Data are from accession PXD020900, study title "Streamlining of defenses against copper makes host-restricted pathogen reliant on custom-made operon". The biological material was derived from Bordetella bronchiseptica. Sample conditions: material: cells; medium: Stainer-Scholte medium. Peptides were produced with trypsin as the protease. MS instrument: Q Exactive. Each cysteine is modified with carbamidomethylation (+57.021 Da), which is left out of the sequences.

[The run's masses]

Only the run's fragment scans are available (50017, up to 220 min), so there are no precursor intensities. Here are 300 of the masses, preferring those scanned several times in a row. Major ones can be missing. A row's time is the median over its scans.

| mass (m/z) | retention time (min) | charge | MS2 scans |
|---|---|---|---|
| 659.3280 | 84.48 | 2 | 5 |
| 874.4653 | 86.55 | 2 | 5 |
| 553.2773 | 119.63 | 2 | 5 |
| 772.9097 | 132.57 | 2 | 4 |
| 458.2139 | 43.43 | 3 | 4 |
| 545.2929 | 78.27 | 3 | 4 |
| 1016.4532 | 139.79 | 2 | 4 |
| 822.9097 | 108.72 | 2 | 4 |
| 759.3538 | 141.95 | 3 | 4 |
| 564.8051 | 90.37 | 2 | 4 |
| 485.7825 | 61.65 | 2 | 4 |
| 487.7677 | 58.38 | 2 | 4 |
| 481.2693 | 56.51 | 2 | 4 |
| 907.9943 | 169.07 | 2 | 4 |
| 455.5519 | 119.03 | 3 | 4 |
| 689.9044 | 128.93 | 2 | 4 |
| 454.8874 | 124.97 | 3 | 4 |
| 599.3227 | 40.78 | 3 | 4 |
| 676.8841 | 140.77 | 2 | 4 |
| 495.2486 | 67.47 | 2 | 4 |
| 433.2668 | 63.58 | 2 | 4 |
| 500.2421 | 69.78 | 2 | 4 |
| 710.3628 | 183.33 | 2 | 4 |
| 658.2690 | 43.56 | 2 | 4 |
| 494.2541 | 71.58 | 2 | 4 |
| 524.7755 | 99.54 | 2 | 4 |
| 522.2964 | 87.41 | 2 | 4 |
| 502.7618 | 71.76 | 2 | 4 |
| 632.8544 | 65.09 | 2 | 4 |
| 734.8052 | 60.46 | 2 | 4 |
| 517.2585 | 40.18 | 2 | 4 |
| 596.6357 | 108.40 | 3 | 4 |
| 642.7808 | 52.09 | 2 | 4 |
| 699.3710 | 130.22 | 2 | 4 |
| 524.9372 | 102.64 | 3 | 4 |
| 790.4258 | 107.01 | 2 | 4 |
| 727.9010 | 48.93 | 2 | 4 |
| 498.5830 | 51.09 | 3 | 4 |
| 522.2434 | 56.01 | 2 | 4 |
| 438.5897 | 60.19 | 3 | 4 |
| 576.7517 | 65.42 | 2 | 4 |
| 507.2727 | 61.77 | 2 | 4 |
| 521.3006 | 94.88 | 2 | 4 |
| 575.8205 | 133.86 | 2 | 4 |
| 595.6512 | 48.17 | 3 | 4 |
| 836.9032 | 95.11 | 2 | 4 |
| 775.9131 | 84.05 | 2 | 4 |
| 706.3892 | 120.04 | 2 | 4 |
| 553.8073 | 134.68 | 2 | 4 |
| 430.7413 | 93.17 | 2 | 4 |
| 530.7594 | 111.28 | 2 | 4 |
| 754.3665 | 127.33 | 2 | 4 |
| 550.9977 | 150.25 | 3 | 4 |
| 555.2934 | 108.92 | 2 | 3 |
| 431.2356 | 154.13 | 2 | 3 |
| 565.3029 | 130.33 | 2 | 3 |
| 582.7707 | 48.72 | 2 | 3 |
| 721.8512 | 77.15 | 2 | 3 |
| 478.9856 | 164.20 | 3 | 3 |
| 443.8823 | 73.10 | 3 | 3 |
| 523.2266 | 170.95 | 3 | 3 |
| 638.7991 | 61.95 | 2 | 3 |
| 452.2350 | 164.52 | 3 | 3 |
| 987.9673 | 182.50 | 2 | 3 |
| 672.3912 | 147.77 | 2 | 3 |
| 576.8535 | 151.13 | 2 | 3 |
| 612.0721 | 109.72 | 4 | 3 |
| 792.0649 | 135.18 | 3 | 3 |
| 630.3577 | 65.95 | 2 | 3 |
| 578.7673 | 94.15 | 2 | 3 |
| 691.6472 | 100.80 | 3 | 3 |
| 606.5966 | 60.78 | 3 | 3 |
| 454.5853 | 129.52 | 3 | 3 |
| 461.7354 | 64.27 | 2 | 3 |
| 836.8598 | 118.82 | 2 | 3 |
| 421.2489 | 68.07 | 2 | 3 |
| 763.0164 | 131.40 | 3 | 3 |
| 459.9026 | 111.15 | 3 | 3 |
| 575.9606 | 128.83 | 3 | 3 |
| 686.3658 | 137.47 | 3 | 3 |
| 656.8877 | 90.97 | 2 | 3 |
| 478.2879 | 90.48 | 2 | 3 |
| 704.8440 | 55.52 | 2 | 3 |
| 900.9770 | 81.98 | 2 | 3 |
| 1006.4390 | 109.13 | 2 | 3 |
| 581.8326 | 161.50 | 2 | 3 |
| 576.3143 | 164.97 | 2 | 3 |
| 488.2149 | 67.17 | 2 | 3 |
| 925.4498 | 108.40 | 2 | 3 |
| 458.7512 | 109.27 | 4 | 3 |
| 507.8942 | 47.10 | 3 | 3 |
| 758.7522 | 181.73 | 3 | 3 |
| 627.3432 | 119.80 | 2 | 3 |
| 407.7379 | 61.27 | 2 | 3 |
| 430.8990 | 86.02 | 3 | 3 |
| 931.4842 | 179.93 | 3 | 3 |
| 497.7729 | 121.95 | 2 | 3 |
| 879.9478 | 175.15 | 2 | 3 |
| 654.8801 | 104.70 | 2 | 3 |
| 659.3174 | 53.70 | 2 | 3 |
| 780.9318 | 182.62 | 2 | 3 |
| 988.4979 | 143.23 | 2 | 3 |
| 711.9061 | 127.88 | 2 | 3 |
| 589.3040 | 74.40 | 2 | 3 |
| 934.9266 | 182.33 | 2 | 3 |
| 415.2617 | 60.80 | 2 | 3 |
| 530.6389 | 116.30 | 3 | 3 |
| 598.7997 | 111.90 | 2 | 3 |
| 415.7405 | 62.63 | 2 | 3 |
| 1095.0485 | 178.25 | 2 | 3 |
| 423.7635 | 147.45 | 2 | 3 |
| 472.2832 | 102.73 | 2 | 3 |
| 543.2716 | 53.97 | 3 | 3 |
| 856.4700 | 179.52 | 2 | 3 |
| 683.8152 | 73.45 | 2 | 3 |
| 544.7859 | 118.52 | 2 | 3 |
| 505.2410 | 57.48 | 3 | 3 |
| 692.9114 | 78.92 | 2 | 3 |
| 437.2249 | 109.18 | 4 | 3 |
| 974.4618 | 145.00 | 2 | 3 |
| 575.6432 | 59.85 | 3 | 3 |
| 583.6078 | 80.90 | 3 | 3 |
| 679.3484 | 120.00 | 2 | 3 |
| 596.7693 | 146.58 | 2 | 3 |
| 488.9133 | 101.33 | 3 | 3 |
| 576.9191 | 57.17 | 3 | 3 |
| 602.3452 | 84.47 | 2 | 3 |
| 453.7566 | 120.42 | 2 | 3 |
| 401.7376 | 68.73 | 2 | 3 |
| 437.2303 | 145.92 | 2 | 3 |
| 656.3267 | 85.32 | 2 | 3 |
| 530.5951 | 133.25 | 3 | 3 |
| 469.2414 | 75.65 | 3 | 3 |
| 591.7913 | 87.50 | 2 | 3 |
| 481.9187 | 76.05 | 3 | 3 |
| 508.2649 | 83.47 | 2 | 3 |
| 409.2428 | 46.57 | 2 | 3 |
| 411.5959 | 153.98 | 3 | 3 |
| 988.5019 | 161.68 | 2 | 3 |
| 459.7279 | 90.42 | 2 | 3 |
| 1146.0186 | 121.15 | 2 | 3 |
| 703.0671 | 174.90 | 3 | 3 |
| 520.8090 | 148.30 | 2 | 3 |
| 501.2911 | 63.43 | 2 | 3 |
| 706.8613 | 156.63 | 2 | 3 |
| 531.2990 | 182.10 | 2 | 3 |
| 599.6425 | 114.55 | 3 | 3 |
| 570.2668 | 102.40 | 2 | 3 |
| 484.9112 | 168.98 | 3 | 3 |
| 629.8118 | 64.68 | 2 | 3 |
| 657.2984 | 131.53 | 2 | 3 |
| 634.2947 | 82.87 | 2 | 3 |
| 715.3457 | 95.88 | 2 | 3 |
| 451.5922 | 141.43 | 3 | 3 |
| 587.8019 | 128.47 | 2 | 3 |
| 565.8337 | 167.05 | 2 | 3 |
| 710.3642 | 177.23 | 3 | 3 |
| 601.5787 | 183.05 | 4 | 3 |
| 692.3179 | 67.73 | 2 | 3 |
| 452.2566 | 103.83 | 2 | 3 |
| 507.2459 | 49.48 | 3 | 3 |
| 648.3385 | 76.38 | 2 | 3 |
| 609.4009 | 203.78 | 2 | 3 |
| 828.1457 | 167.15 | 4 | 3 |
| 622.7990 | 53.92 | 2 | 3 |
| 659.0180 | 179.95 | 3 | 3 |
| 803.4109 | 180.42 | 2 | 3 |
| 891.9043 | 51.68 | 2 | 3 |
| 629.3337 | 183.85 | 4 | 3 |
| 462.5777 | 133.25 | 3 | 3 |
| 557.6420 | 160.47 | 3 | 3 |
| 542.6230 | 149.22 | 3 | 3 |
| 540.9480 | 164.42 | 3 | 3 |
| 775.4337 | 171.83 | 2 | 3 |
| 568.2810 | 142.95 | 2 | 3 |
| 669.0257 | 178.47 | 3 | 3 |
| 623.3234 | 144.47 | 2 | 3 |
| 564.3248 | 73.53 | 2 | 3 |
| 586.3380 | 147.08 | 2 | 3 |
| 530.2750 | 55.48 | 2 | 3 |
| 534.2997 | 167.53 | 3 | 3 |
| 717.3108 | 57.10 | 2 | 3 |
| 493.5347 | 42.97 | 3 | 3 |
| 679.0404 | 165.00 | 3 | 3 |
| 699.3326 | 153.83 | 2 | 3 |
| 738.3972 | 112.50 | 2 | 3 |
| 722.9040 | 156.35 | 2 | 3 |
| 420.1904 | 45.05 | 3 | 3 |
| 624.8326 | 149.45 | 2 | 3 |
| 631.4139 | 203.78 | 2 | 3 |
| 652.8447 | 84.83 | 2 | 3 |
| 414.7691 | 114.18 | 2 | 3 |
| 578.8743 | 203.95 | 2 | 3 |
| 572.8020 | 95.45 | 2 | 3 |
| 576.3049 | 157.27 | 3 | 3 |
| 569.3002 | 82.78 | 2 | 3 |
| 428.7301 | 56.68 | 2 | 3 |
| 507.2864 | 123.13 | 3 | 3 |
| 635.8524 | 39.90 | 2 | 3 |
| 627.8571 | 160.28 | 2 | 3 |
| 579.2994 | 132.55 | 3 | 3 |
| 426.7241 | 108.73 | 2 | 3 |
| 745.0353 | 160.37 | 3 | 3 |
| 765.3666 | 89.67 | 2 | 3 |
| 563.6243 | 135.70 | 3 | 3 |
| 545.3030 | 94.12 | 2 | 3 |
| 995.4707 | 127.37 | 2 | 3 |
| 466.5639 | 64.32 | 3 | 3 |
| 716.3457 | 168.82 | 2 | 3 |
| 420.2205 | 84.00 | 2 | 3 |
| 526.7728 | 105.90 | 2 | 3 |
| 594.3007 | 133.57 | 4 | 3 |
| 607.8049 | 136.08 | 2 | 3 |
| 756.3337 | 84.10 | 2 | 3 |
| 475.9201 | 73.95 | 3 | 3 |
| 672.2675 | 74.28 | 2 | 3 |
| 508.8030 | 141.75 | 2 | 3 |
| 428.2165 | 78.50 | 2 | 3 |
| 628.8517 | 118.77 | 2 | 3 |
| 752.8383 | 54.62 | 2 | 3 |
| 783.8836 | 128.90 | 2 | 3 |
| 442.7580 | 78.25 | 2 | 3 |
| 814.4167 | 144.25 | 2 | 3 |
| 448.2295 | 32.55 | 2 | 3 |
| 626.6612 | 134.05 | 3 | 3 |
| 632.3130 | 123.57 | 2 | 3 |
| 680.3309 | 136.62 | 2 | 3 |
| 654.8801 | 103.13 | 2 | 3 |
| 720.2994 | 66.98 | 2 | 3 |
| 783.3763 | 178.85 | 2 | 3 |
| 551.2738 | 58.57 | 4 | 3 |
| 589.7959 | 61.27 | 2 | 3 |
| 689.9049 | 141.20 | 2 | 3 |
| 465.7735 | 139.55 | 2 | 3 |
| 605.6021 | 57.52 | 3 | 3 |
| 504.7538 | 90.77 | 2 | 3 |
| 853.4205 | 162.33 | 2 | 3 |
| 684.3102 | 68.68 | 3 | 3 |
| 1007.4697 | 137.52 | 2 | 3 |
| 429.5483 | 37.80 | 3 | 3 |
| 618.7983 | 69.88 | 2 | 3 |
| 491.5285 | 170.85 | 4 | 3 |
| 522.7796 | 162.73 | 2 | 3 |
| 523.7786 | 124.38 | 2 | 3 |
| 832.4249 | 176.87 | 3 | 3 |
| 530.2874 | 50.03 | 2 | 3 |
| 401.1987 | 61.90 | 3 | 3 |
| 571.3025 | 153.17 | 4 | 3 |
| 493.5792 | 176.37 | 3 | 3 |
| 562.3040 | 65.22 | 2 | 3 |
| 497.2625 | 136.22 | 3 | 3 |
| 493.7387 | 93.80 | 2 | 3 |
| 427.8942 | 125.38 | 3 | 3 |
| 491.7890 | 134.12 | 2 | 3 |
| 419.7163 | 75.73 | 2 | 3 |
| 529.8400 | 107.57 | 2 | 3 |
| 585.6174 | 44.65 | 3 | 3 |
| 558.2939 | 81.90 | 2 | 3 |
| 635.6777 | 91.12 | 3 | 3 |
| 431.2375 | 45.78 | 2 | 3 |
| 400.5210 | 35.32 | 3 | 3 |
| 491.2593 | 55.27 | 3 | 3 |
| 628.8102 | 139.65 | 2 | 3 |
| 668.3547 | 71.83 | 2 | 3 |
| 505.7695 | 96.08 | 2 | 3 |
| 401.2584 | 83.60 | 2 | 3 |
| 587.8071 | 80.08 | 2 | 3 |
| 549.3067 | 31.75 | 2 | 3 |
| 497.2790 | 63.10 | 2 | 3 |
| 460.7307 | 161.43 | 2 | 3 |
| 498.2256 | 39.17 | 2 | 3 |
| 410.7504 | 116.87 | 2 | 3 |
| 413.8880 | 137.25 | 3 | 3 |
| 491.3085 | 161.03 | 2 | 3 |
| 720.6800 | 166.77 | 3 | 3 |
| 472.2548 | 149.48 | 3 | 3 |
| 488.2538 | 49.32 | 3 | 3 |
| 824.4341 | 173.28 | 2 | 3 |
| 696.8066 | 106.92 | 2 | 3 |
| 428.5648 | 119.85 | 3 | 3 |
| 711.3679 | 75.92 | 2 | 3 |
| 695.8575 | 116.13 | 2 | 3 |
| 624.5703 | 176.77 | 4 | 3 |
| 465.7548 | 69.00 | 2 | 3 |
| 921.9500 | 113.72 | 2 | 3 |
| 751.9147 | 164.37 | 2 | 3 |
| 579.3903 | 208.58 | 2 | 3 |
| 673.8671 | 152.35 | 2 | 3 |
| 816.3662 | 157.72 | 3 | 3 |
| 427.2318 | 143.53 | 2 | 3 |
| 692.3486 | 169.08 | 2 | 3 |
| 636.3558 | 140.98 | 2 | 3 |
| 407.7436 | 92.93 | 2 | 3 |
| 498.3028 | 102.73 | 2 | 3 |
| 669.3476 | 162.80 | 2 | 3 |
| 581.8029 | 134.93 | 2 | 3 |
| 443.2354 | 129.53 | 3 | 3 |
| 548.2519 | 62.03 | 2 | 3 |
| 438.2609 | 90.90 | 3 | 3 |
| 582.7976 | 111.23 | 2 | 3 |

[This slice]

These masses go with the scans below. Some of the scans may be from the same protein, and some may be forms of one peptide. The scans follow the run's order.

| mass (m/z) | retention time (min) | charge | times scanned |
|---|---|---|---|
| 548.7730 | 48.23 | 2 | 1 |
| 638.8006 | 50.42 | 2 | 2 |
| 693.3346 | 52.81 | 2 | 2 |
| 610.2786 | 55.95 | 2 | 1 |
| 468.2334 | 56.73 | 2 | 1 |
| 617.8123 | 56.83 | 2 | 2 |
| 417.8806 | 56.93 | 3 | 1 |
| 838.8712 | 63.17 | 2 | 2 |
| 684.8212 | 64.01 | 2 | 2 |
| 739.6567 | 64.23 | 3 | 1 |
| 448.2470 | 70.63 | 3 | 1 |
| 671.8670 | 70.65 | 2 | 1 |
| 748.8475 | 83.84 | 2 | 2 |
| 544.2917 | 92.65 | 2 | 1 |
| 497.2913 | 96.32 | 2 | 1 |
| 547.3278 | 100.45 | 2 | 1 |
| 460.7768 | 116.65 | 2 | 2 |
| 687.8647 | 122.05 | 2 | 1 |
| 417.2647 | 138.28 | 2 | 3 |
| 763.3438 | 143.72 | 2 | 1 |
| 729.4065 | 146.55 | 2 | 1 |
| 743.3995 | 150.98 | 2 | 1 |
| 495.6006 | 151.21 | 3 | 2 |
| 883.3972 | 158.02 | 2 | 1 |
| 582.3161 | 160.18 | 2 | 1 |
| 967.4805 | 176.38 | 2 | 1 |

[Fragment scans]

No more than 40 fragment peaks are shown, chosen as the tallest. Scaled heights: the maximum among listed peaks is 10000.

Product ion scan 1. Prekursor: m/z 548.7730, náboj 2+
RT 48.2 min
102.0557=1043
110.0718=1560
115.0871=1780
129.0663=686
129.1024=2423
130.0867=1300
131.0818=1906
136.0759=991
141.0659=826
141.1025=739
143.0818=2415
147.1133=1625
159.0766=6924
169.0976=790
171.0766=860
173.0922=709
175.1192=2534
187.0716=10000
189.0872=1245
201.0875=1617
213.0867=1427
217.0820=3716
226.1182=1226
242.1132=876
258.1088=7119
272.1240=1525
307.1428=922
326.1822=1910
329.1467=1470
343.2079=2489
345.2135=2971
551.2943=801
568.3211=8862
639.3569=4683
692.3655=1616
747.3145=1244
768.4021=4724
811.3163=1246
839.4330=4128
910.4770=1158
Peptide call: DAAAEAPQPAR [0.99]
Source protein: THUMP domain-containing protein (BB3691, A0A0H3M148)
Annotation: b2 187.0716; y5 568.3211; b3 258.1088; a2 159.0766; y7 768.4021; y6 639.3569; y8 839.4330; y1 175.1192; y3 343.2079; int AA 143.0818; y3-NH3 326.1822; int AA-CO 115.0871; int AE 201.0875; int AAE 272.1240; b4 329.1467; int PQ 226.1182; y9 910.4770; imm. E 102.0557; y5-NH3 551.2943; int AP 169.0976; int AP-CO 141.1025; int AE-CO 173.0922

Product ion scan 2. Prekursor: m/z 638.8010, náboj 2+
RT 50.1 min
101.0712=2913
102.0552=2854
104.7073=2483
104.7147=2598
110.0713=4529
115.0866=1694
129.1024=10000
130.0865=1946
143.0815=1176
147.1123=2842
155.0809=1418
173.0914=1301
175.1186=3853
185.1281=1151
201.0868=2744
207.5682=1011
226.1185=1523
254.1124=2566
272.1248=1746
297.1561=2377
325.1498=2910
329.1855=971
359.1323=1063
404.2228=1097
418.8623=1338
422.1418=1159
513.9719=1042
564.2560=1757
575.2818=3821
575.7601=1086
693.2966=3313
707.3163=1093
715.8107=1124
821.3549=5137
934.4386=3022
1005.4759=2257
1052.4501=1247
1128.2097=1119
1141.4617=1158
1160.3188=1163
Peptide call: EAAALQECTQR [0.99]
Source protein: Shikimate kinase (aroK, Q7WR85)
Annotation: y6 821.3549; y1 175.1186; y5 693.2966; y7 934.4386; imm. Q 101.0712; b4-H2O 325.1498; a1 102.0552; b2 201.0868; b3-H2O 254.1124; y8 1005.4759; y4 564.2560; b3 272.1248; a2 173.0914; y3 404.2228

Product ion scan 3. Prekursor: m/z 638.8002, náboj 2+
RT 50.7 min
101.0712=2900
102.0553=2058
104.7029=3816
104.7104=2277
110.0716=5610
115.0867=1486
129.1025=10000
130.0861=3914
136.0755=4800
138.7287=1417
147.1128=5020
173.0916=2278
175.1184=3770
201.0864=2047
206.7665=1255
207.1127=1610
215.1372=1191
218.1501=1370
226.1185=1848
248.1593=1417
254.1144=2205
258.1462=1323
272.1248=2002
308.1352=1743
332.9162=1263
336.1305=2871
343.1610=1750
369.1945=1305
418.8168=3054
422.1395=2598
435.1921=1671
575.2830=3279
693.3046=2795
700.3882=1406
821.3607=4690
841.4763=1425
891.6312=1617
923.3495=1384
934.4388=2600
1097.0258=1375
Same precursor as scan 2. The peaks in common include that scan's b2, b3, y1, y5, y6 and y7.
Peptide call: EAAALQECTQR [0.99]
Source protein: Shikimate kinase (aroK, Q7WR85)
Annotation: y6 821.3607; y1 175.1184; imm. Q 101.0712; y5 693.3046; y7 934.4388; a2 173.0916; b3-H2O 254.1144; a1 102.0553; b2 201.0864; b3 272.1248; b4 343.1610

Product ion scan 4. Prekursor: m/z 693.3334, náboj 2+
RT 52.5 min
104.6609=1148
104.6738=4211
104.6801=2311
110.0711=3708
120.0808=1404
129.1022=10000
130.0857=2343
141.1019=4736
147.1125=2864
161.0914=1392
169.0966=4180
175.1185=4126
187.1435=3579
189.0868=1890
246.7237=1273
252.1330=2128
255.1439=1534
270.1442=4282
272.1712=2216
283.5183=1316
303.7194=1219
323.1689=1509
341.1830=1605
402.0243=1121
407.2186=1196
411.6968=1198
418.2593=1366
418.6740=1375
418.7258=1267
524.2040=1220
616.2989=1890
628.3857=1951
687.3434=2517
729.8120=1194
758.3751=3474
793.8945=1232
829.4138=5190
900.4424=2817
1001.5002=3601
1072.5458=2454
Peptide call: SEPATAAAAEQSPR [0.99]
Source protein: LPS-assembly protein LptD (lptD, Q7WG18)
Annotation: y8 829.4138; int PAT 270.1442; y1 175.1185; y10 1001.5002; y7 758.3751; y9 900.4424; y6 687.3434; y11 1072.5458; y2 272.1712; int PAT-H2O 252.1330; a2 189.0868; y5 616.2989; int PATA 341.1830; y2-NH3 255.1439

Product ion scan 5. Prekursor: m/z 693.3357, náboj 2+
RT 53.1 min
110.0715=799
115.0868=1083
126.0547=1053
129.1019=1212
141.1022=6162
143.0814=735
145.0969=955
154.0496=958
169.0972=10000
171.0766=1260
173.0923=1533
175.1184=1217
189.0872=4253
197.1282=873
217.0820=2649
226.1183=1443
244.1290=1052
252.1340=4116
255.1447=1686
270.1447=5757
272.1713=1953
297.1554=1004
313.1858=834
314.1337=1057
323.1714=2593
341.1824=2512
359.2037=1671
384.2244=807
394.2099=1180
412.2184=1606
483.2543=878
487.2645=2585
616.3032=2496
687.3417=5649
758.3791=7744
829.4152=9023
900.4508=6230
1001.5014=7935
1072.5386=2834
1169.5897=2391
The same precursor as scan 4. Shared peaks include scan 4's y2, y5, y6, y7, y8, y9, y10 and y11.
Peptide call: SEPATAAAAEQSPR [0.99]
Source protein: LPS-assembly protein LptD (lptD, Q7WG18)
Annotation: int PA 169.0972; y8 829.4152; y10 1001.5014; y7 758.3791; y9 900.4508; int PA-CO 141.1022; int PAT 270.1447; y6 687.3417; a2 189.0872; int PAT-H2O 252.1340; y11 1072.5386; b2 217.0820; y4 487.2645; int PATA 341.1824; y5 616.3032; y12 1169.5897; y2 272.1713; y2-NH3 255.1447; y3 359.2037; int PATAA 412.2184; int AT 173.0923; int ATA-H2O 226.1183; y1 175.1184; int AA-CO 115.0868; b3 314.1337; int ATA 244.1290; int AT-CO 145.0969; int PATAAA 483.2543; int AA 143.0814

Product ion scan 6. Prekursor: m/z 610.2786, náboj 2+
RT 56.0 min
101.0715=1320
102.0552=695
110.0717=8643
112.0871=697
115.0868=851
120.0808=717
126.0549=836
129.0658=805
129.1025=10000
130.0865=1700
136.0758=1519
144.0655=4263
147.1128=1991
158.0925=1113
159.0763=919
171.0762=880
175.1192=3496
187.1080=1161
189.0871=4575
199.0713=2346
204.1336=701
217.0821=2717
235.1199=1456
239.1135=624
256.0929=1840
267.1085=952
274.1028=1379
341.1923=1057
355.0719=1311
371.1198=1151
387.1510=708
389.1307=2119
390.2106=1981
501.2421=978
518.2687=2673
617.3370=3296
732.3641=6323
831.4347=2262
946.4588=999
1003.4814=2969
Peptide call: DTGDVDVQGSAR [0.99]
Source protein: LPS-assembly protein LptD (lptD, Q7WG18)
Annotation: y7 732.3641; a2 189.0871; y1 175.1192; y6 617.3370; y10 1003.4814; b2 217.0821; y5 518.2687; b2-H2O 199.0713; y8 831.4347; b4 389.1307; y4 390.2106; b3-H2O 256.0929; b3 274.1028; imm. Q 101.0715; b4-H2O 371.1198; y1-NH3 158.0925; y9 946.4588; y5-NH3 501.2421; int TG 159.0763; int GDVD 387.1510; imm. R-NH3 112.0871

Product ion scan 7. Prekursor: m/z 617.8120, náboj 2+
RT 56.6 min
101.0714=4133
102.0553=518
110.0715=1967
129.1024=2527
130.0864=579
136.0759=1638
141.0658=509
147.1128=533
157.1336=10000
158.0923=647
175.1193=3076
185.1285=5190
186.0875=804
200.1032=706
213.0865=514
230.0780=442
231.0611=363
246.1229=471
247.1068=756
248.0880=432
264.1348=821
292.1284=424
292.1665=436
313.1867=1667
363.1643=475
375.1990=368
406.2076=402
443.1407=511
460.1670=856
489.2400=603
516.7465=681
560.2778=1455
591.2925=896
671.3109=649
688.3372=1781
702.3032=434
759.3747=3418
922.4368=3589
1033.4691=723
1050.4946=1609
Peptide call: AIQYAQANAER [0.99]
Source protein: THUMP domain-containing protein (BB3691, A0A0H3M148)
Annotation: a2 157.1336; b2 185.1285; imm. Q 101.0714; y8 922.4368; y7 759.3747; y1 175.1193; y6 688.3372; b3 313.1867; imm. Y 136.0759; y9 1050.4946; y5 560.2778; int QY-CO 264.1348; int AN 186.0875; y9-NH3 1033.4691; int AQ 200.1032; y9-H2O++ 516.7465; y6-NH3 671.3109; y1-NH3 158.0923; y4 489.2400; imm. E 102.0553; int QYA 363.1643; int QY 292.1284; y3 375.1990

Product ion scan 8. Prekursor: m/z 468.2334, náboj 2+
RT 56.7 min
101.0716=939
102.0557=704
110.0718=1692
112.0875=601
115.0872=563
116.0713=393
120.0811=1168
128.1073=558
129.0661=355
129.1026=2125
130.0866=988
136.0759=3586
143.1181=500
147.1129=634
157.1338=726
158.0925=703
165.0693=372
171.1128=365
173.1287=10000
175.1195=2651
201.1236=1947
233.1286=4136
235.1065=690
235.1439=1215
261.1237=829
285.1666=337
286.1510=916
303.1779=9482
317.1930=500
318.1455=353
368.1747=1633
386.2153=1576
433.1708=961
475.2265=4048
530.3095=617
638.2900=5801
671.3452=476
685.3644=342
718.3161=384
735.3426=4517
Peptide call: SLPYGDQR [0.99]
Source protein: ABC transport protein, ATP-binding component (BB2028, A0A0H3LU98)
Annotation: a2 173.1287; y2 303.1779; y5 638.2900; y6 735.3426; int PY-CO 233.1286; y4 475.2265; imm. Y 136.0759; y1 175.1195; b2 201.1236; y6++ 368.1747; int PYGD 433.1708; imm. Q 101.0716; y2-NH3 286.1510; int PY 261.1237; y1-NH3 158.0925; imm. R-NH3 112.0875; y6-NH3 718.3161; int PYG 318.1455; y2-H2O 285.1666

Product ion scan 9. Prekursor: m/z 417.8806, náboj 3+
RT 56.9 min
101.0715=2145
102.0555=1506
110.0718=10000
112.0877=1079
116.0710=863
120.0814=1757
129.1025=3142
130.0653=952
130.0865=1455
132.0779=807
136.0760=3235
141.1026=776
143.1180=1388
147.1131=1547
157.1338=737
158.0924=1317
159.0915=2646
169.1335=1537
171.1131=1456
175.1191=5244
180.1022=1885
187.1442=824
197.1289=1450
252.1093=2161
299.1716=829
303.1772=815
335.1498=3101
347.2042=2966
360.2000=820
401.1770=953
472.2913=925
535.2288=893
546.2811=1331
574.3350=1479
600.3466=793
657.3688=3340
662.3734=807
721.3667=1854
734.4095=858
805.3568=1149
Peptide call: VPLHNGALDCR [0.90]
Source protein: THUMP domain-containing protein (BB3691, A0A0H3M148)
Annotation: imm. H 110.0718; y1 175.1191; y2 335.1498; a2 169.1335; b2 197.1289; y1-NH3 158.0924; y7 805.3568; imm. R-NH3 112.0877

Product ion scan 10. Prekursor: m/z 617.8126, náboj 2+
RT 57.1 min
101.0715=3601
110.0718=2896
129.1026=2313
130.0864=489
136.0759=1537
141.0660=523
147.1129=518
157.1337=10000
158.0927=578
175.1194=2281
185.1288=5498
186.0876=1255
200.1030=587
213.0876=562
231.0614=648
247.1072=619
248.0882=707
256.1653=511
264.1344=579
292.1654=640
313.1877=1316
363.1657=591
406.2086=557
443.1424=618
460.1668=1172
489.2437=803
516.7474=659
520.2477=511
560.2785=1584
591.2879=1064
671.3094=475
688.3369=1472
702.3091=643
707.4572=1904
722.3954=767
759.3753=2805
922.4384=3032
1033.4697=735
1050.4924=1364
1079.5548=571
The same precursor as scan 7. Shared peaks include scan 7's b3, y1, y4, y5, y6, y7, y8 and y9.
Peptide call: AIQYAQANAER [0.99]
Source protein: THUMP domain-containing protein (BB3691, A0A0H3M148)
Annotation: a2 157.1337; b2 185.1288; imm. Q 101.0715; y8 922.4384; y7 759.3753; y1 175.1194; y5 560.2785; imm. Y 136.0759; y6 688.3369; y9 1050.4924; b3 313.1877; int AN 186.0876; y4 489.2437; y9-NH3 1033.4697; y9-H2O++ 516.7474; int QYA 363.1657; int AQ 200.1030; y1-NH3 158.0927; y6-NH3 671.3094

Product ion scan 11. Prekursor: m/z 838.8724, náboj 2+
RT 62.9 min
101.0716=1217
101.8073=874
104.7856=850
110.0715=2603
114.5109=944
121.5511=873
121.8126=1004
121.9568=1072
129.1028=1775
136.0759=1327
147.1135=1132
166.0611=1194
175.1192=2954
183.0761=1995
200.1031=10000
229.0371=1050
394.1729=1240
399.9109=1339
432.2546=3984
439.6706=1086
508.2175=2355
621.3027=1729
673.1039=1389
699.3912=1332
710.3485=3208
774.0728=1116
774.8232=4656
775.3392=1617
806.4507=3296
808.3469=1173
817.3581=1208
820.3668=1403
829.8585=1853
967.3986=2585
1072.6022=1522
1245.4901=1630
Peptide call: none found

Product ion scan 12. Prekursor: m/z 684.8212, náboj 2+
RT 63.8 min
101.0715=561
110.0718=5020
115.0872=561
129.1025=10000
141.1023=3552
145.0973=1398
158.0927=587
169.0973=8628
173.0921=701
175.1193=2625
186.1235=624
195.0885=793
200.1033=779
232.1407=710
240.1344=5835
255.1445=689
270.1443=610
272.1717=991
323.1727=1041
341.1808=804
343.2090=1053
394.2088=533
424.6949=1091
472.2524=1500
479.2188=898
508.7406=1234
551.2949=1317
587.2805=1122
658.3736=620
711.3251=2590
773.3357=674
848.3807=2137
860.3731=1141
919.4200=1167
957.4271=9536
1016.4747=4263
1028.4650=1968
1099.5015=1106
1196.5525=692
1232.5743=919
Peptide call: TAPAAPSADDEAPR [0.99]
Source protein: THUMP domain-containing protein (BB3691, A0A0H3M148)
Annotation: y9 957.4271; int APA 240.1344; y1 175.1193; y10 1028.4650; y4 472.2524; a2 145.0973; y8 860.3731; y5 587.2805; y11 1099.5015; y3 343.2090; b4-H2O 323.1727; y2 272.1717; y9++ 479.2188; b4 341.1808; b2 173.0921; y12 1196.5525; y2-NH3 255.1445; y7 773.3357; b3 270.1443; y1-NH3 158.0927; b5-H2O 394.2088

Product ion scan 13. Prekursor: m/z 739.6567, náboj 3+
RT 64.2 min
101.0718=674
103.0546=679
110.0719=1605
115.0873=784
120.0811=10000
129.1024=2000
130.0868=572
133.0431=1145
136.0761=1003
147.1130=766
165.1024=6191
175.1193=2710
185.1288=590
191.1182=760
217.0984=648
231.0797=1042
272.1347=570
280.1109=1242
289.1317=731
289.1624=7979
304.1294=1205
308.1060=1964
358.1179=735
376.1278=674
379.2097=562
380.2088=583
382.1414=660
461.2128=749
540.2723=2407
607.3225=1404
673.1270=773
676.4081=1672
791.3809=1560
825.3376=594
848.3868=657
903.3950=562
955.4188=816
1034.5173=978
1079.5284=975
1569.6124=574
Peptide call: FCSQCGSPVDHRVPEGDNR [0.90]
Source protein: NUDIX domain protein (L490_3789, A0ABR4RAH8)
Annotation: imm. F 120.0811; y2 289.1624; y1 175.1193; y9++ 540.2723; b2 308.1060; imm. H 110.0719; a2 280.1109; imm. C(cam) 133.0431; y9 1079.5284; y17++ 955.4188; y4 461.2128; int CSQ-H2O 358.1179; imm. Q 101.0718; int CSQ 376.1278; y2-NH3 272.1347; y16-NH3++ 903.3950

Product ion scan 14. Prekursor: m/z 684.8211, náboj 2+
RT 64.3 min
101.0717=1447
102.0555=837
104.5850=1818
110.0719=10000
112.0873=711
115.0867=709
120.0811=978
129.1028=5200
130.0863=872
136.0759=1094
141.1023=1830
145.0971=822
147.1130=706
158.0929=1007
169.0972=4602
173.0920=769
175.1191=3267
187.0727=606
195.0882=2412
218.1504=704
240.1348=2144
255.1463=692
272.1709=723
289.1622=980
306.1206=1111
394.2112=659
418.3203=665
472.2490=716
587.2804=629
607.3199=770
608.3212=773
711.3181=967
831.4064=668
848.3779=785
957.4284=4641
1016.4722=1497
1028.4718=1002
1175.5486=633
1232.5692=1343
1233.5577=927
The same precursor as scan 12. Shared peaks include that scan's b2, y1, y2, y4, y5, y9 and y10.
Peptide call: TAPAAPSADDEAPR [0.99]
Source protein: THUMP domain-containing protein (BB3691, A0A0H3M148)
Annotation: y9 957.4284; y1 175.1191; int APA 240.1348; y1-NH3 158.0929; y10 1028.4718; imm. E 102.0555; a2 145.0971; b2 173.0920; y2 272.1709; y4 472.2490; imm. R-NH3 112.0873; y2-NH3 255.1463; b5-H2O 394.2112; y5 587.2804

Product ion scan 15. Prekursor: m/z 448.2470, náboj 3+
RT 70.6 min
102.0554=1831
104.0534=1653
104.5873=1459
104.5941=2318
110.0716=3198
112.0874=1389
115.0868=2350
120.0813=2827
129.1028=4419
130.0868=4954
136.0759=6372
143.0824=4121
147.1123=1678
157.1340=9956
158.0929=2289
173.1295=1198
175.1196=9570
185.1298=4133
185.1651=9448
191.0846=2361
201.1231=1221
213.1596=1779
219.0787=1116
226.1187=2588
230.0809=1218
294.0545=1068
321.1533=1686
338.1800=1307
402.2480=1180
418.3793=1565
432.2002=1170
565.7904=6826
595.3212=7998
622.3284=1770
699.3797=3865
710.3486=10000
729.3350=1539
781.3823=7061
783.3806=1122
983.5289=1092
Peptide call: VLSMGRPAEVQR [0.90]
Source protein: ABC transport protein, ATP-binding component (BB2028, A0A0H3LU98)
Annotation: y1 175.1196; a2 185.1651; y10++ 565.7904; y6 699.3797; y1-NH3 158.0929; imm. E 102.0554; b2 213.1596; y11++ 622.3284; imm. M 104.0534; imm. R-NH3 112.0874; y3 402.2480; int SMGR 432.2002

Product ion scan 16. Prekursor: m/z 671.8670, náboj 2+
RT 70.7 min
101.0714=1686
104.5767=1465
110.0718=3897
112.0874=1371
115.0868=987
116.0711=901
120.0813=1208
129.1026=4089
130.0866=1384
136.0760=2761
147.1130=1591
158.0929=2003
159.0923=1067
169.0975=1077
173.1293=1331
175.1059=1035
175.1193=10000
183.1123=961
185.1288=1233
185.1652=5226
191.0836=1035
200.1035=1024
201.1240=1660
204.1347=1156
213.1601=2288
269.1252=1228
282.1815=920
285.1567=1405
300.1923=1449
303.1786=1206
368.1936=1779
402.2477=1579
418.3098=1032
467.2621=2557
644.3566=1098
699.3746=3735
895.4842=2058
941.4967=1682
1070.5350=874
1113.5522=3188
The same neutral mass as scan 15, in a different charge state and at about the same time. The peaks in common include scan 15's b2, y1, y3 and y6.
Peptide call: VLSMGRPAEVQR [0.99]
Source protein: ABC transport protein, ATP-binding component (BB2028, A0A0H3LU98)
Annotation: y1 175.1193; a2 185.1652; y6 699.3746; y10-NH3 1113.5522; b2 213.1601; y8-NH3 895.4842; y1-NH3 158.0929; imm. Q 101.0714; b9 941.4967; int LS 201.1240; y3 402.2477; b3 300.1923; imm. R-NH3 112.0874; int LS-CO 173.1293; y2 303.1786; b6 644.3566; int PA 169.0975; int LS-H2O 183.1123; b3-H2O 282.1815

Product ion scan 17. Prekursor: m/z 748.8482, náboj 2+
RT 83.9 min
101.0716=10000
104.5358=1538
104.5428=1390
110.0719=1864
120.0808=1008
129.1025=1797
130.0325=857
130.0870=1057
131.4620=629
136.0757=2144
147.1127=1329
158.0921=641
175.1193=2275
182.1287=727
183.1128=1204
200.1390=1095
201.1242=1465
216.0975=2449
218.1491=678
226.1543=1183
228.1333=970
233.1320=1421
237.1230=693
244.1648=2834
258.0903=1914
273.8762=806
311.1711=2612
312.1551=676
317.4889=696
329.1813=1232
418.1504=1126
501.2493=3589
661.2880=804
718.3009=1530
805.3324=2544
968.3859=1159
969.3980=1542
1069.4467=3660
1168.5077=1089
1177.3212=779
Peptide call: LSQVTYSGCPCPK [0.99]
Source protein: LPS-assembly protein LptD (lptD, Q7WG18)
Annotation: imm. Q 101.0716; y9 1069.4467; y4 501.2493; y2 244.1648; b3-H2O 311.1711; y7 805.3324; int SQ 216.0975; imm. Y 136.0757; int CP 258.0903; y1-H2O 129.1025; y6 718.3009; b2 201.1242; y1 147.1127; b3 329.1813; b2-H2O 183.1128; y2-H2O 226.1543; y8 968.3859; int QV-CO 200.1390; y10 1168.5077; y1-NH3 130.0870; int QV 228.1333; y5 661.2880; b3-NH3 312.1551

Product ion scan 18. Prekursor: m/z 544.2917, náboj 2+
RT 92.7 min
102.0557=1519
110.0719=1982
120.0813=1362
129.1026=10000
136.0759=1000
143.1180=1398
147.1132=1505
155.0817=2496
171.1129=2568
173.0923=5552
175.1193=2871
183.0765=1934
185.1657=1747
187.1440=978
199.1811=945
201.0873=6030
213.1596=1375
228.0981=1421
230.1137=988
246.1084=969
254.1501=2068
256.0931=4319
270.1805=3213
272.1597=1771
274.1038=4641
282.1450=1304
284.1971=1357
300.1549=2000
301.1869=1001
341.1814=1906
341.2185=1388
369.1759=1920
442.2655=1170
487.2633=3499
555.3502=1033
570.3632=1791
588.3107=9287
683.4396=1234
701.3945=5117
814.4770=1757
Peptide call: DGTLITGPSAR [0.99]
Source protein: LPS-assembly protein LptD (lptD, Q7WG18)
Annotation: y6 588.3107; y7 701.3945; b3 274.1038; b3-H2O 256.0931; y5 487.2633; y1 175.1193; int GTL-H2O 254.1501; b4-H2O 369.1759; int GTL 272.1597; y8 814.4770; a3 246.1084

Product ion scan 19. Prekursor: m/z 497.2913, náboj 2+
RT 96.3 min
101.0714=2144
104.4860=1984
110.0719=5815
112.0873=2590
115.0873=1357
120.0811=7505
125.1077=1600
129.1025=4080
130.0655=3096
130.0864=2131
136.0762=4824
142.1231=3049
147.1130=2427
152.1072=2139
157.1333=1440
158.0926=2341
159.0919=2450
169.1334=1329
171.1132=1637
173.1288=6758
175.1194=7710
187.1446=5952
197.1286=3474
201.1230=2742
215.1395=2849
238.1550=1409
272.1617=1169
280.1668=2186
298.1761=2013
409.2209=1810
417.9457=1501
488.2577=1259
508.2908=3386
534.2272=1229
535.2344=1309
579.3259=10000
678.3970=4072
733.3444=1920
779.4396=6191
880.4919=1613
Peptide call: LTTVAVAYR [0.99]
Source protein: LPS-assembly protein LptD (lptD, Q7WG18)
Annotation: y5 579.3259; y1 175.1194; int TV-CO 173.1288; y7 779.4396; a2 187.1446; imm. Y 136.0762; y6 678.3970; b2-H2O 197.1286; y4 508.2908; b2 215.1395; int TV 201.1230; imm. R-NH3 112.0873; y1-NH3 158.0926; b3-H2O 298.1761; y3 409.2209; int VA 171.1132; y8 880.4919; int TVA 272.1617

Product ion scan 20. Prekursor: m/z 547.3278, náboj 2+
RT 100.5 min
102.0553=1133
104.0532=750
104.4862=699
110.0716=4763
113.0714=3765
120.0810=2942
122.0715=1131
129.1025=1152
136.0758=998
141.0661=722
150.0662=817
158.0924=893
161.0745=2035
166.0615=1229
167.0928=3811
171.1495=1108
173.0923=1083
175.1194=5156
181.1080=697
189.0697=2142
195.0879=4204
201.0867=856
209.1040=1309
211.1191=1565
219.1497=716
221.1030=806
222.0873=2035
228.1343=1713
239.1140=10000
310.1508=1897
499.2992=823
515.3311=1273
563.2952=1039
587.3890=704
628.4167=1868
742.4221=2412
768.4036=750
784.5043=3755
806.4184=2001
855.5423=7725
Peptide call: THAGVLGAVLR [0.99]
Source protein: ABC transport protein, ATP-binding component (BB2028, A0A0H3LU98)
Annotation: b2 239.1140; y9 855.5423; y1 175.1194; imm. H 110.0716; y8 784.5043; b3 310.1508; y6 628.4167; int AGV 228.1343; a2 211.1191; int HA 209.1040; y5 515.3311; y1-NH3 158.0924; b2-H2O 221.1030; int HA-CO 181.1080

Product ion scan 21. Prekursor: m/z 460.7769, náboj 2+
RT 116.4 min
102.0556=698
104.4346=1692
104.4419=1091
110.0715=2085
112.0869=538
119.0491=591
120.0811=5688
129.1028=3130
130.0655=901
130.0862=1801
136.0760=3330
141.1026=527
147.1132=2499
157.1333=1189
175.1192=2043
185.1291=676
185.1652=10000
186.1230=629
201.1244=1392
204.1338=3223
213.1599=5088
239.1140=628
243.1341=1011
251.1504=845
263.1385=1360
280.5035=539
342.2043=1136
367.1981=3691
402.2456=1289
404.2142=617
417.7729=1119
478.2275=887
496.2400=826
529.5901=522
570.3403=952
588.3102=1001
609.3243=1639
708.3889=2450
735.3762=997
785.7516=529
Peptide call: VLVLEYGK [0.99]
Source protein: ABC transport protein, ATP-binding component (BB2028, A0A0H3LU98)
Annotation: a2 185.1652; b2 213.1599; y3 367.1981; imm. Y 136.0760; y2 204.1338; y1-H2O 129.1028; y1 147.1132; y6 708.3889; y1-NH3 130.0862; y5 609.3243; int VLE 342.2043; int LE 243.1341; y4-H2O 478.2275; y4 496.2400; imm. E 102.0556; y2-H2O 186.1230

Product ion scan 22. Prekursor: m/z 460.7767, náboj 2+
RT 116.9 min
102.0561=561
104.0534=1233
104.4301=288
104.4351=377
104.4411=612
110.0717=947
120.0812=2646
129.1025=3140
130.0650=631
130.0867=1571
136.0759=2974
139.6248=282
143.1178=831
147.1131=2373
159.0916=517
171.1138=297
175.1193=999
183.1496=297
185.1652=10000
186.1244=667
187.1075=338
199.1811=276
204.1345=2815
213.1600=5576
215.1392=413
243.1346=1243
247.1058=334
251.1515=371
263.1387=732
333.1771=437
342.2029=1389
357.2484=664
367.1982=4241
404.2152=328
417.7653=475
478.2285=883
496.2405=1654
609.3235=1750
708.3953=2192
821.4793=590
Same precursor as scan 21. Shared peaks include that scan's b2, y1, y2, y3, y4, y5 and y6.
Peptide call: VLVLEYGK [0.99]
Source protein: ABC transport protein, ATP-binding component (BB2028, A0A0H3LU98)
Annotation: a2 185.1652; b2 213.1600; y3 367.1982; y1-H2O 129.1025; imm. Y 136.0759; y2 204.1345; y1 147.1131; y6 708.3953; y5 609.3235; y4 496.2405; y1-NH3 130.0867; int VLE 342.2029; int LE 243.1346; y4-H2O 478.2285; y2-H2O 186.1244; y7 821.4793; imm. E 102.0561; int LE-CO 215.1392; y2-NH3 187.1075

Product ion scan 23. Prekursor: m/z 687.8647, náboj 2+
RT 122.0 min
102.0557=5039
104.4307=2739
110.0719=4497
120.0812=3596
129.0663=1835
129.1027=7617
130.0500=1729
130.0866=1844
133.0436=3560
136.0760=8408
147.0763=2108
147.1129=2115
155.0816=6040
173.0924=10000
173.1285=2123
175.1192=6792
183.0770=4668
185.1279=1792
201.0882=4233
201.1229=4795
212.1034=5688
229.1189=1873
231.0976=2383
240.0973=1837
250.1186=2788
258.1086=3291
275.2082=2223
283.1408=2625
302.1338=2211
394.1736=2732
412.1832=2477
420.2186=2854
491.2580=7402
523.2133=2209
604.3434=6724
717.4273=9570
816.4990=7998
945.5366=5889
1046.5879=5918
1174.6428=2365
Peptide call: EAGATEVLIASSAR [0.99]
Source protein: Molybdopterin-guanine dinucleotide biosynthesis protein B (mobB, A0ABR4RD01)
Annotation: a2 173.0924; y7 717.4273; y8 816.4990; y5 491.2580; y1 175.1192; y6 604.3434; y10 1046.5879; y9 945.5366; a1 102.0557; int EV-CO 201.1229; b2-H2O 183.0770; b2 201.0882; b3 258.1086; y4 420.2186; b5-H2O 412.1832; int TE 231.0976; y12 1174.6428; int ATE 302.1338; int EV 229.1189; b3-H2O 240.0973; int AG 129.0663; int IA 185.1279

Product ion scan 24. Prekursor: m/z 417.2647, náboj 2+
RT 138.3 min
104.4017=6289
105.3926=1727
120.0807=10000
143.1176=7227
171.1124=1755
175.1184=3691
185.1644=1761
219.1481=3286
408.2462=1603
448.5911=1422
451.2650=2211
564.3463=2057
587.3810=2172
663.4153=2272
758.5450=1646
Peptide call: GIVIYLR [0.99]
Source protein: Shikimate kinase (aroK, Q7WR85)
Annotation: a2 143.1176; y1 175.1184; y5 663.4153; y3 451.2650; y4 564.3463; b2 171.1124

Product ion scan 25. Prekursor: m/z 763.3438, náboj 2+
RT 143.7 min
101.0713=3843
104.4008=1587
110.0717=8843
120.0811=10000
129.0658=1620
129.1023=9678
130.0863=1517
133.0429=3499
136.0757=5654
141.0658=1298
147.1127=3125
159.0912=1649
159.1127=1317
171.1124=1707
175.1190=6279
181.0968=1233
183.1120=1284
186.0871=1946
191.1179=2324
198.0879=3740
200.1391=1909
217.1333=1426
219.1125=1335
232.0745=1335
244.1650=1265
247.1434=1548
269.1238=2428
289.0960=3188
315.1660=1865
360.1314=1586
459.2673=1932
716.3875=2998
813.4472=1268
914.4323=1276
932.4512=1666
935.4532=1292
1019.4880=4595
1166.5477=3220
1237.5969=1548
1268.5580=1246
Peptide call: AGCAFSTDWAGVQR [0.99]
Source protein: THUMP domain-containing protein (BB3691, A0A0H3M148)
Annotation: imm. F 120.0811; y1 175.1190; y9 1019.4880; a2 101.0713; imm. C(cam) 133.0429; y10 1166.5477; b3 289.0960; y6 716.3875; int AF-CO 191.1179; y4 459.2673; y8 932.4512; imm. W 159.0912; b2 129.0658; b4 360.1314; y11 1237.5969; int AF 219.1125; int CA 232.0745

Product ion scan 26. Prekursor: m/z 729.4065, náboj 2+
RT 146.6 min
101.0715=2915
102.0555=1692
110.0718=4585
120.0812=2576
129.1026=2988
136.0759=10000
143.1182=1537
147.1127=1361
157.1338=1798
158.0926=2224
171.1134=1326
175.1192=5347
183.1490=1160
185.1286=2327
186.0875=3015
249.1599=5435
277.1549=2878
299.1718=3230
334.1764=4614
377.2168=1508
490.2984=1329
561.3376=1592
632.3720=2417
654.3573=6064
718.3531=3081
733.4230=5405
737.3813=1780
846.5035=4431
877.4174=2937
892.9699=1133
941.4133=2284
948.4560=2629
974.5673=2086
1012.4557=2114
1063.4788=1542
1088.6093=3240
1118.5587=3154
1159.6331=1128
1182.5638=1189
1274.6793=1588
Peptide call: IANANQLTAALTTR [0.99]
Source protein: LPS-assembly protein LptD (lptD, Q7WG18)
Annotation: y7 733.4230; y1 175.1192; y8 846.5035; y10 1088.6093; b3 299.1718; imm. Q 101.0715; y6 632.3720; b2 185.1286; y1-NH3 158.0926; y9 974.5673; a2 157.1338; y5 561.3376; y3 377.2168; y4 490.2984; y11 1159.6331
Likely interfering peptide: YLGLASEQAFM[Oxidation]GR [z=2] - b2 277.1549; b3 334.1764; y8 941.4133; y9 1012.4557; y11 1182.5638

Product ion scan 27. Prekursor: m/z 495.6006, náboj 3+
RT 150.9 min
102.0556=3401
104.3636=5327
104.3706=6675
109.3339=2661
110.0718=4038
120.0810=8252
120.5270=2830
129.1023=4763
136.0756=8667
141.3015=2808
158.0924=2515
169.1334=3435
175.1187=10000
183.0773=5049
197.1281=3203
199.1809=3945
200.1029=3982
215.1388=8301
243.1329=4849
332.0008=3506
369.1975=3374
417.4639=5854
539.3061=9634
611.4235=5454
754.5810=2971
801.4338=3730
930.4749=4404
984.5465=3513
Peptide call: AQELLEYVGIGHR [0.99]
Source protein: ABC transport protein, ATP-binding component (BB2028, A0A0H3LU98)
Annotation: y1 175.1187; y5 539.3061; imm. Y 136.0756; int EL-CO 215.1388; b2-NH3 183.0773; int EL 243.1329; y8 930.4749; imm. H 110.0718; b2 200.1029; y7 801.4338; imm. E 102.0556; y3 369.1975; y1-NH3 158.0924

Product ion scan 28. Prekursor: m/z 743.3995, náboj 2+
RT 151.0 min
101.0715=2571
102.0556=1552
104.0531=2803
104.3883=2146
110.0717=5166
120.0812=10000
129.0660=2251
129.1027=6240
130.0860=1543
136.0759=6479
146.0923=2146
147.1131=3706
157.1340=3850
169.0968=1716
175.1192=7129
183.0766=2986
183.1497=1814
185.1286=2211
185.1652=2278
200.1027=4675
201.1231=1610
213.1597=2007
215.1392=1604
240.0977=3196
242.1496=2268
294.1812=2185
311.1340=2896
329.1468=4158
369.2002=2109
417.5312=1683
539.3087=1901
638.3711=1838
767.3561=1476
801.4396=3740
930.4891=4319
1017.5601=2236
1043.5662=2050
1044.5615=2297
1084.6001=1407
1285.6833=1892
Peptide call: AQELLEYVGIGHR with an M+1 precursor [0.99]
Source protein: ABC transport protein, ATP-binding component (BB2028, A0A0H3LU98)
Annotation: y1 175.1192; imm. Y 136.0759; imm. H 110.0717; b2 200.1027; y8 930.4891; b3 329.1468; y7 801.4396; b2-NH3 183.0766; b3-H2O 311.1340; imm. Q 101.0715; y9 13C 1044.5615; y3 369.2002; y9 1043.5662; y5 539.3087; y11 1285.6833; y6 638.3711; imm. E 102.0556

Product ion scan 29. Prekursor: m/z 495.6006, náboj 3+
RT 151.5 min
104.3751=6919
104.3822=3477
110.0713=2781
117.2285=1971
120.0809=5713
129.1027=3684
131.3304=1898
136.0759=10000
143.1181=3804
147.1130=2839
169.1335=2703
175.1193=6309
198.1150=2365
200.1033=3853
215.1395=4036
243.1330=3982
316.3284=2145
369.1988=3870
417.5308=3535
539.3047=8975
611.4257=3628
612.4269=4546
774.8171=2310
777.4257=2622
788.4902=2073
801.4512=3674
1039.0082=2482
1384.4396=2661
The same precursor as scan 27. The peaks in common include that scan's b2, y1, y3 and y5.
Peptide call: AQELLEYVGIGHR [0.90]
Source protein: ABC transport protein, ATP-binding component (BB2028, A0A0H3LU98)
Annotation: imm. Y 136.0759; y5 539.3047; y1 175.1193; y3 369.1988; b2 200.1033; imm. H 110.0713

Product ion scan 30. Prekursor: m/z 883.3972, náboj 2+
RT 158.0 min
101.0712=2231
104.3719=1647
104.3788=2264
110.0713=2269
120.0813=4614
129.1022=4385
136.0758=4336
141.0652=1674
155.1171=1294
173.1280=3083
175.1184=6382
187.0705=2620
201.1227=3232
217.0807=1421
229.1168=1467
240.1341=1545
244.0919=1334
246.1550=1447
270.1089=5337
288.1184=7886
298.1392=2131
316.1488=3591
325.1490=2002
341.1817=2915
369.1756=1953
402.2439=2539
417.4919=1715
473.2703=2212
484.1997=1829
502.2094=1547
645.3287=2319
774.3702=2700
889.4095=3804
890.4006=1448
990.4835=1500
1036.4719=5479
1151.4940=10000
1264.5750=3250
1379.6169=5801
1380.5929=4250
Peptide call: ADTVDLDFDENEGVAR [0.99]
Source protein: LPS-assembly protein LptD (lptD, Q7WG18)
Annotation: y10 1151.4940; b3 288.1184; y1 175.1184; y9 1036.4719; b3-H2O 270.1089; imm. F 120.0813; int DTV 316.1488; y11 1264.5750; int TV 201.1227; int TV-CO 173.1280; y7 774.3702; b2 187.0705; y4 402.2439; y6 645.3287; int DTV-H2O 298.1392; b4-H2O 369.1756; b5-H2O 484.1997; b5 502.2094; int DL 229.1168; y2 246.1550; int DT 217.0807; int EN 244.0919

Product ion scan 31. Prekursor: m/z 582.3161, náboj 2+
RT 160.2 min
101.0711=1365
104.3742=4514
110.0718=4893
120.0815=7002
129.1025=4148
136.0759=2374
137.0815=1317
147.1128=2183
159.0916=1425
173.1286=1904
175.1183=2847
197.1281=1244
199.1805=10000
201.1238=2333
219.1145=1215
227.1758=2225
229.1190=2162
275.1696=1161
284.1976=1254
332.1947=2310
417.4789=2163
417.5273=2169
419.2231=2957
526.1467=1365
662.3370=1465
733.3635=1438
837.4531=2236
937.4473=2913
Peptide call: IIGFAGWSGAGK [0.99]
Source protein: Molybdopterin-guanine dinucleotide biosynthesis protein B (mobB, A0ABR4RD01)
Annotation: a2 199.1805; imm. F 120.0815; y1-H2O 129.1025; y5 419.2231; y10 937.4473; y4 332.1947; b2 227.1758; y1 147.1128; y7 662.3370; y8 733.3635; imm. W 159.0916; b3 284.1976; int FA 219.1145; y3 275.1696

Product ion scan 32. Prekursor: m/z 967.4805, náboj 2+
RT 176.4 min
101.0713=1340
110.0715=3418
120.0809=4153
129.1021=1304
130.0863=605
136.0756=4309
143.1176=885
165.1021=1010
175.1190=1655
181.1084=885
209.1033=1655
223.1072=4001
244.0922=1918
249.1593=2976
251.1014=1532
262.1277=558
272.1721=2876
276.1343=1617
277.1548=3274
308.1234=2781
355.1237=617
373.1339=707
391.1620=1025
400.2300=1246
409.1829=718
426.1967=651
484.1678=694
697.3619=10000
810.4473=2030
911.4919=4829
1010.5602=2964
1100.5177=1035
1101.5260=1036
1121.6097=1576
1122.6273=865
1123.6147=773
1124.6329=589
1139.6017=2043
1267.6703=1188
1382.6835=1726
Peptide call: IYFQDQEVTLPAEQPR [0.90]
Source protein: LPS-assembly protein LptD (lptD, Q7WG18)
Annotation: y6 697.3619; y8 911.4919; imm. Y 136.0756; imm. F 120.0809; b2 277.1548; a2 249.1593; y9 1010.5602; y2 272.1721; y10 1139.6017; y7 810.4473; int QD 244.0922; y12 1382.6835; y1 175.1190; int FQ 276.1343; imm. Q 101.0713; y3 400.2300; y11 1267.6703; int FQD 391.1620; int DQE 373.1339; int PAEQ 426.1967; int DQE-H2O 355.1237

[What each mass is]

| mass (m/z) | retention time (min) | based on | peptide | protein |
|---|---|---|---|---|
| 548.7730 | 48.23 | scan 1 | DAAAEAPQPAR | THUMP domain-containing protein (A0A0H3M148) |
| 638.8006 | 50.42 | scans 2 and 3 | EAAALQECTQR | aroK |
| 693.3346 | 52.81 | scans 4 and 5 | SEPATAAAAEQSPR | lptD |
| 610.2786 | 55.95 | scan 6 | DTGDVDVQGSAR | lptD |
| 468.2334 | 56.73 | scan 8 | SLPYGDQR | ABC transport protein, ATP-binding component (A0A0H3LU98) |
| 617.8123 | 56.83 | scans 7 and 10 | AIQYAQANAER | THUMP domain-containing protein (A0A0H3M148) |
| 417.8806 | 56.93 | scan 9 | VPLHNGALDCR | THUMP domain-containing protein (A0A0H3M148) |
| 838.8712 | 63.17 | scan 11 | unassigned | - |
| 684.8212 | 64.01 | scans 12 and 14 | TAPAAPSADDEAPR | THUMP domain-containing protein (A0A0H3M148) |
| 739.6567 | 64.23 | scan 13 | FCSQCGSPVDHRVPEGDNR | NUDIX domain protein (A0ABR4RAH8) |
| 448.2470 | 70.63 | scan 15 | VLSMGRPAEVQR | ABC transport protein, ATP-binding component (A0A0H3LU98) |
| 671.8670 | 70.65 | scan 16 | VLSMGRPAEVQR | ABC transport protein, ATP-binding component (A0A0H3LU98) |
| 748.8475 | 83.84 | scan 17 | LSQVTYSGCPCPK | lptD |
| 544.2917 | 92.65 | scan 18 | DGTLITGPSAR | lptD |
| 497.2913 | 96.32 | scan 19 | LTTVAVAYR | lptD |
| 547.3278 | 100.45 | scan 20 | THAGVLGAVLR | ABC transport protein, ATP-binding component (A0A0H3LU98) |
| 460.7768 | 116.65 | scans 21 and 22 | VLVLEYGK | ABC transport protein, ATP-binding component (A0A0H3LU98) |
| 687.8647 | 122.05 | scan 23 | EAGATEVLIASSAR | mobB |
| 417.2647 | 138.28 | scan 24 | GIVIYLR | aroK |
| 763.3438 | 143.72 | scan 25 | AGCAFSTDWAGVQR | THUMP domain-containing protein (A0A0H3M148) |
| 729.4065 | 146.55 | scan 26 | IANANQLTAALTTR | lptD |
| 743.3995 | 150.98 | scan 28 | AQELLEYVGIGHR with an M+1 precursor | ABC transport protein, ATP-binding component (A0A0H3LU98) |
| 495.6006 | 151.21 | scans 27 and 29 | AQELLEYVGIGHR | ABC transport protein, ATP-binding component (A0A0H3LU98) |
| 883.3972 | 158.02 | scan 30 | ADTVDLDFDENEGVAR | lptD |
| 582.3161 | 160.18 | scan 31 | IIGFAGWSGAGK | mobB |
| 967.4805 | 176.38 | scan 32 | IYFQDQEVTLPAEQPR | lptD |

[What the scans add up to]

- Scans 1, 7, 9, 10, 12, 14 and 25: 5 peptides of THUMP domain-containing protein (BB3691, A0A0H3M148). These scans cover residues 18-31, 63-73, 151-164, 381-391 and 474-484 of its 499 residues.
- Scans 2, 3 and 24: 2 peptides of Shikimate kinase (aroK, Q7WR85). These scans cover residues 99-109 and 134-140 of its 211 residues.
- Scans 4, 5, 6, 17, 18, 19, 26, 30 and 32: 8 peptides of LPS-assembly protein LptD (lptD, Q7WG18). These scans cover residues 99-110, 114-124, 163-175, 182-197, 551-564, 583-598, 646-654 and 697-710 of its 790 residues.
- Scans 8, 15, 16, 20, 21, 22, 27, 28 and 29: 5 peptides of ABC transport protein, ATP-binding component (BB2028, A0A0H3LU98). These scans cover residues 108-118, 133-145, 152-159 and 222-241 of its 267 residues.
- Scans 23 and 31: 2 peptides of Molybdopterin-guanine dinucleotide biosynthesis protein B (mobB, A0ABR4RD01). These scans cover residues 4-15 and 57-70 of its 180 residues.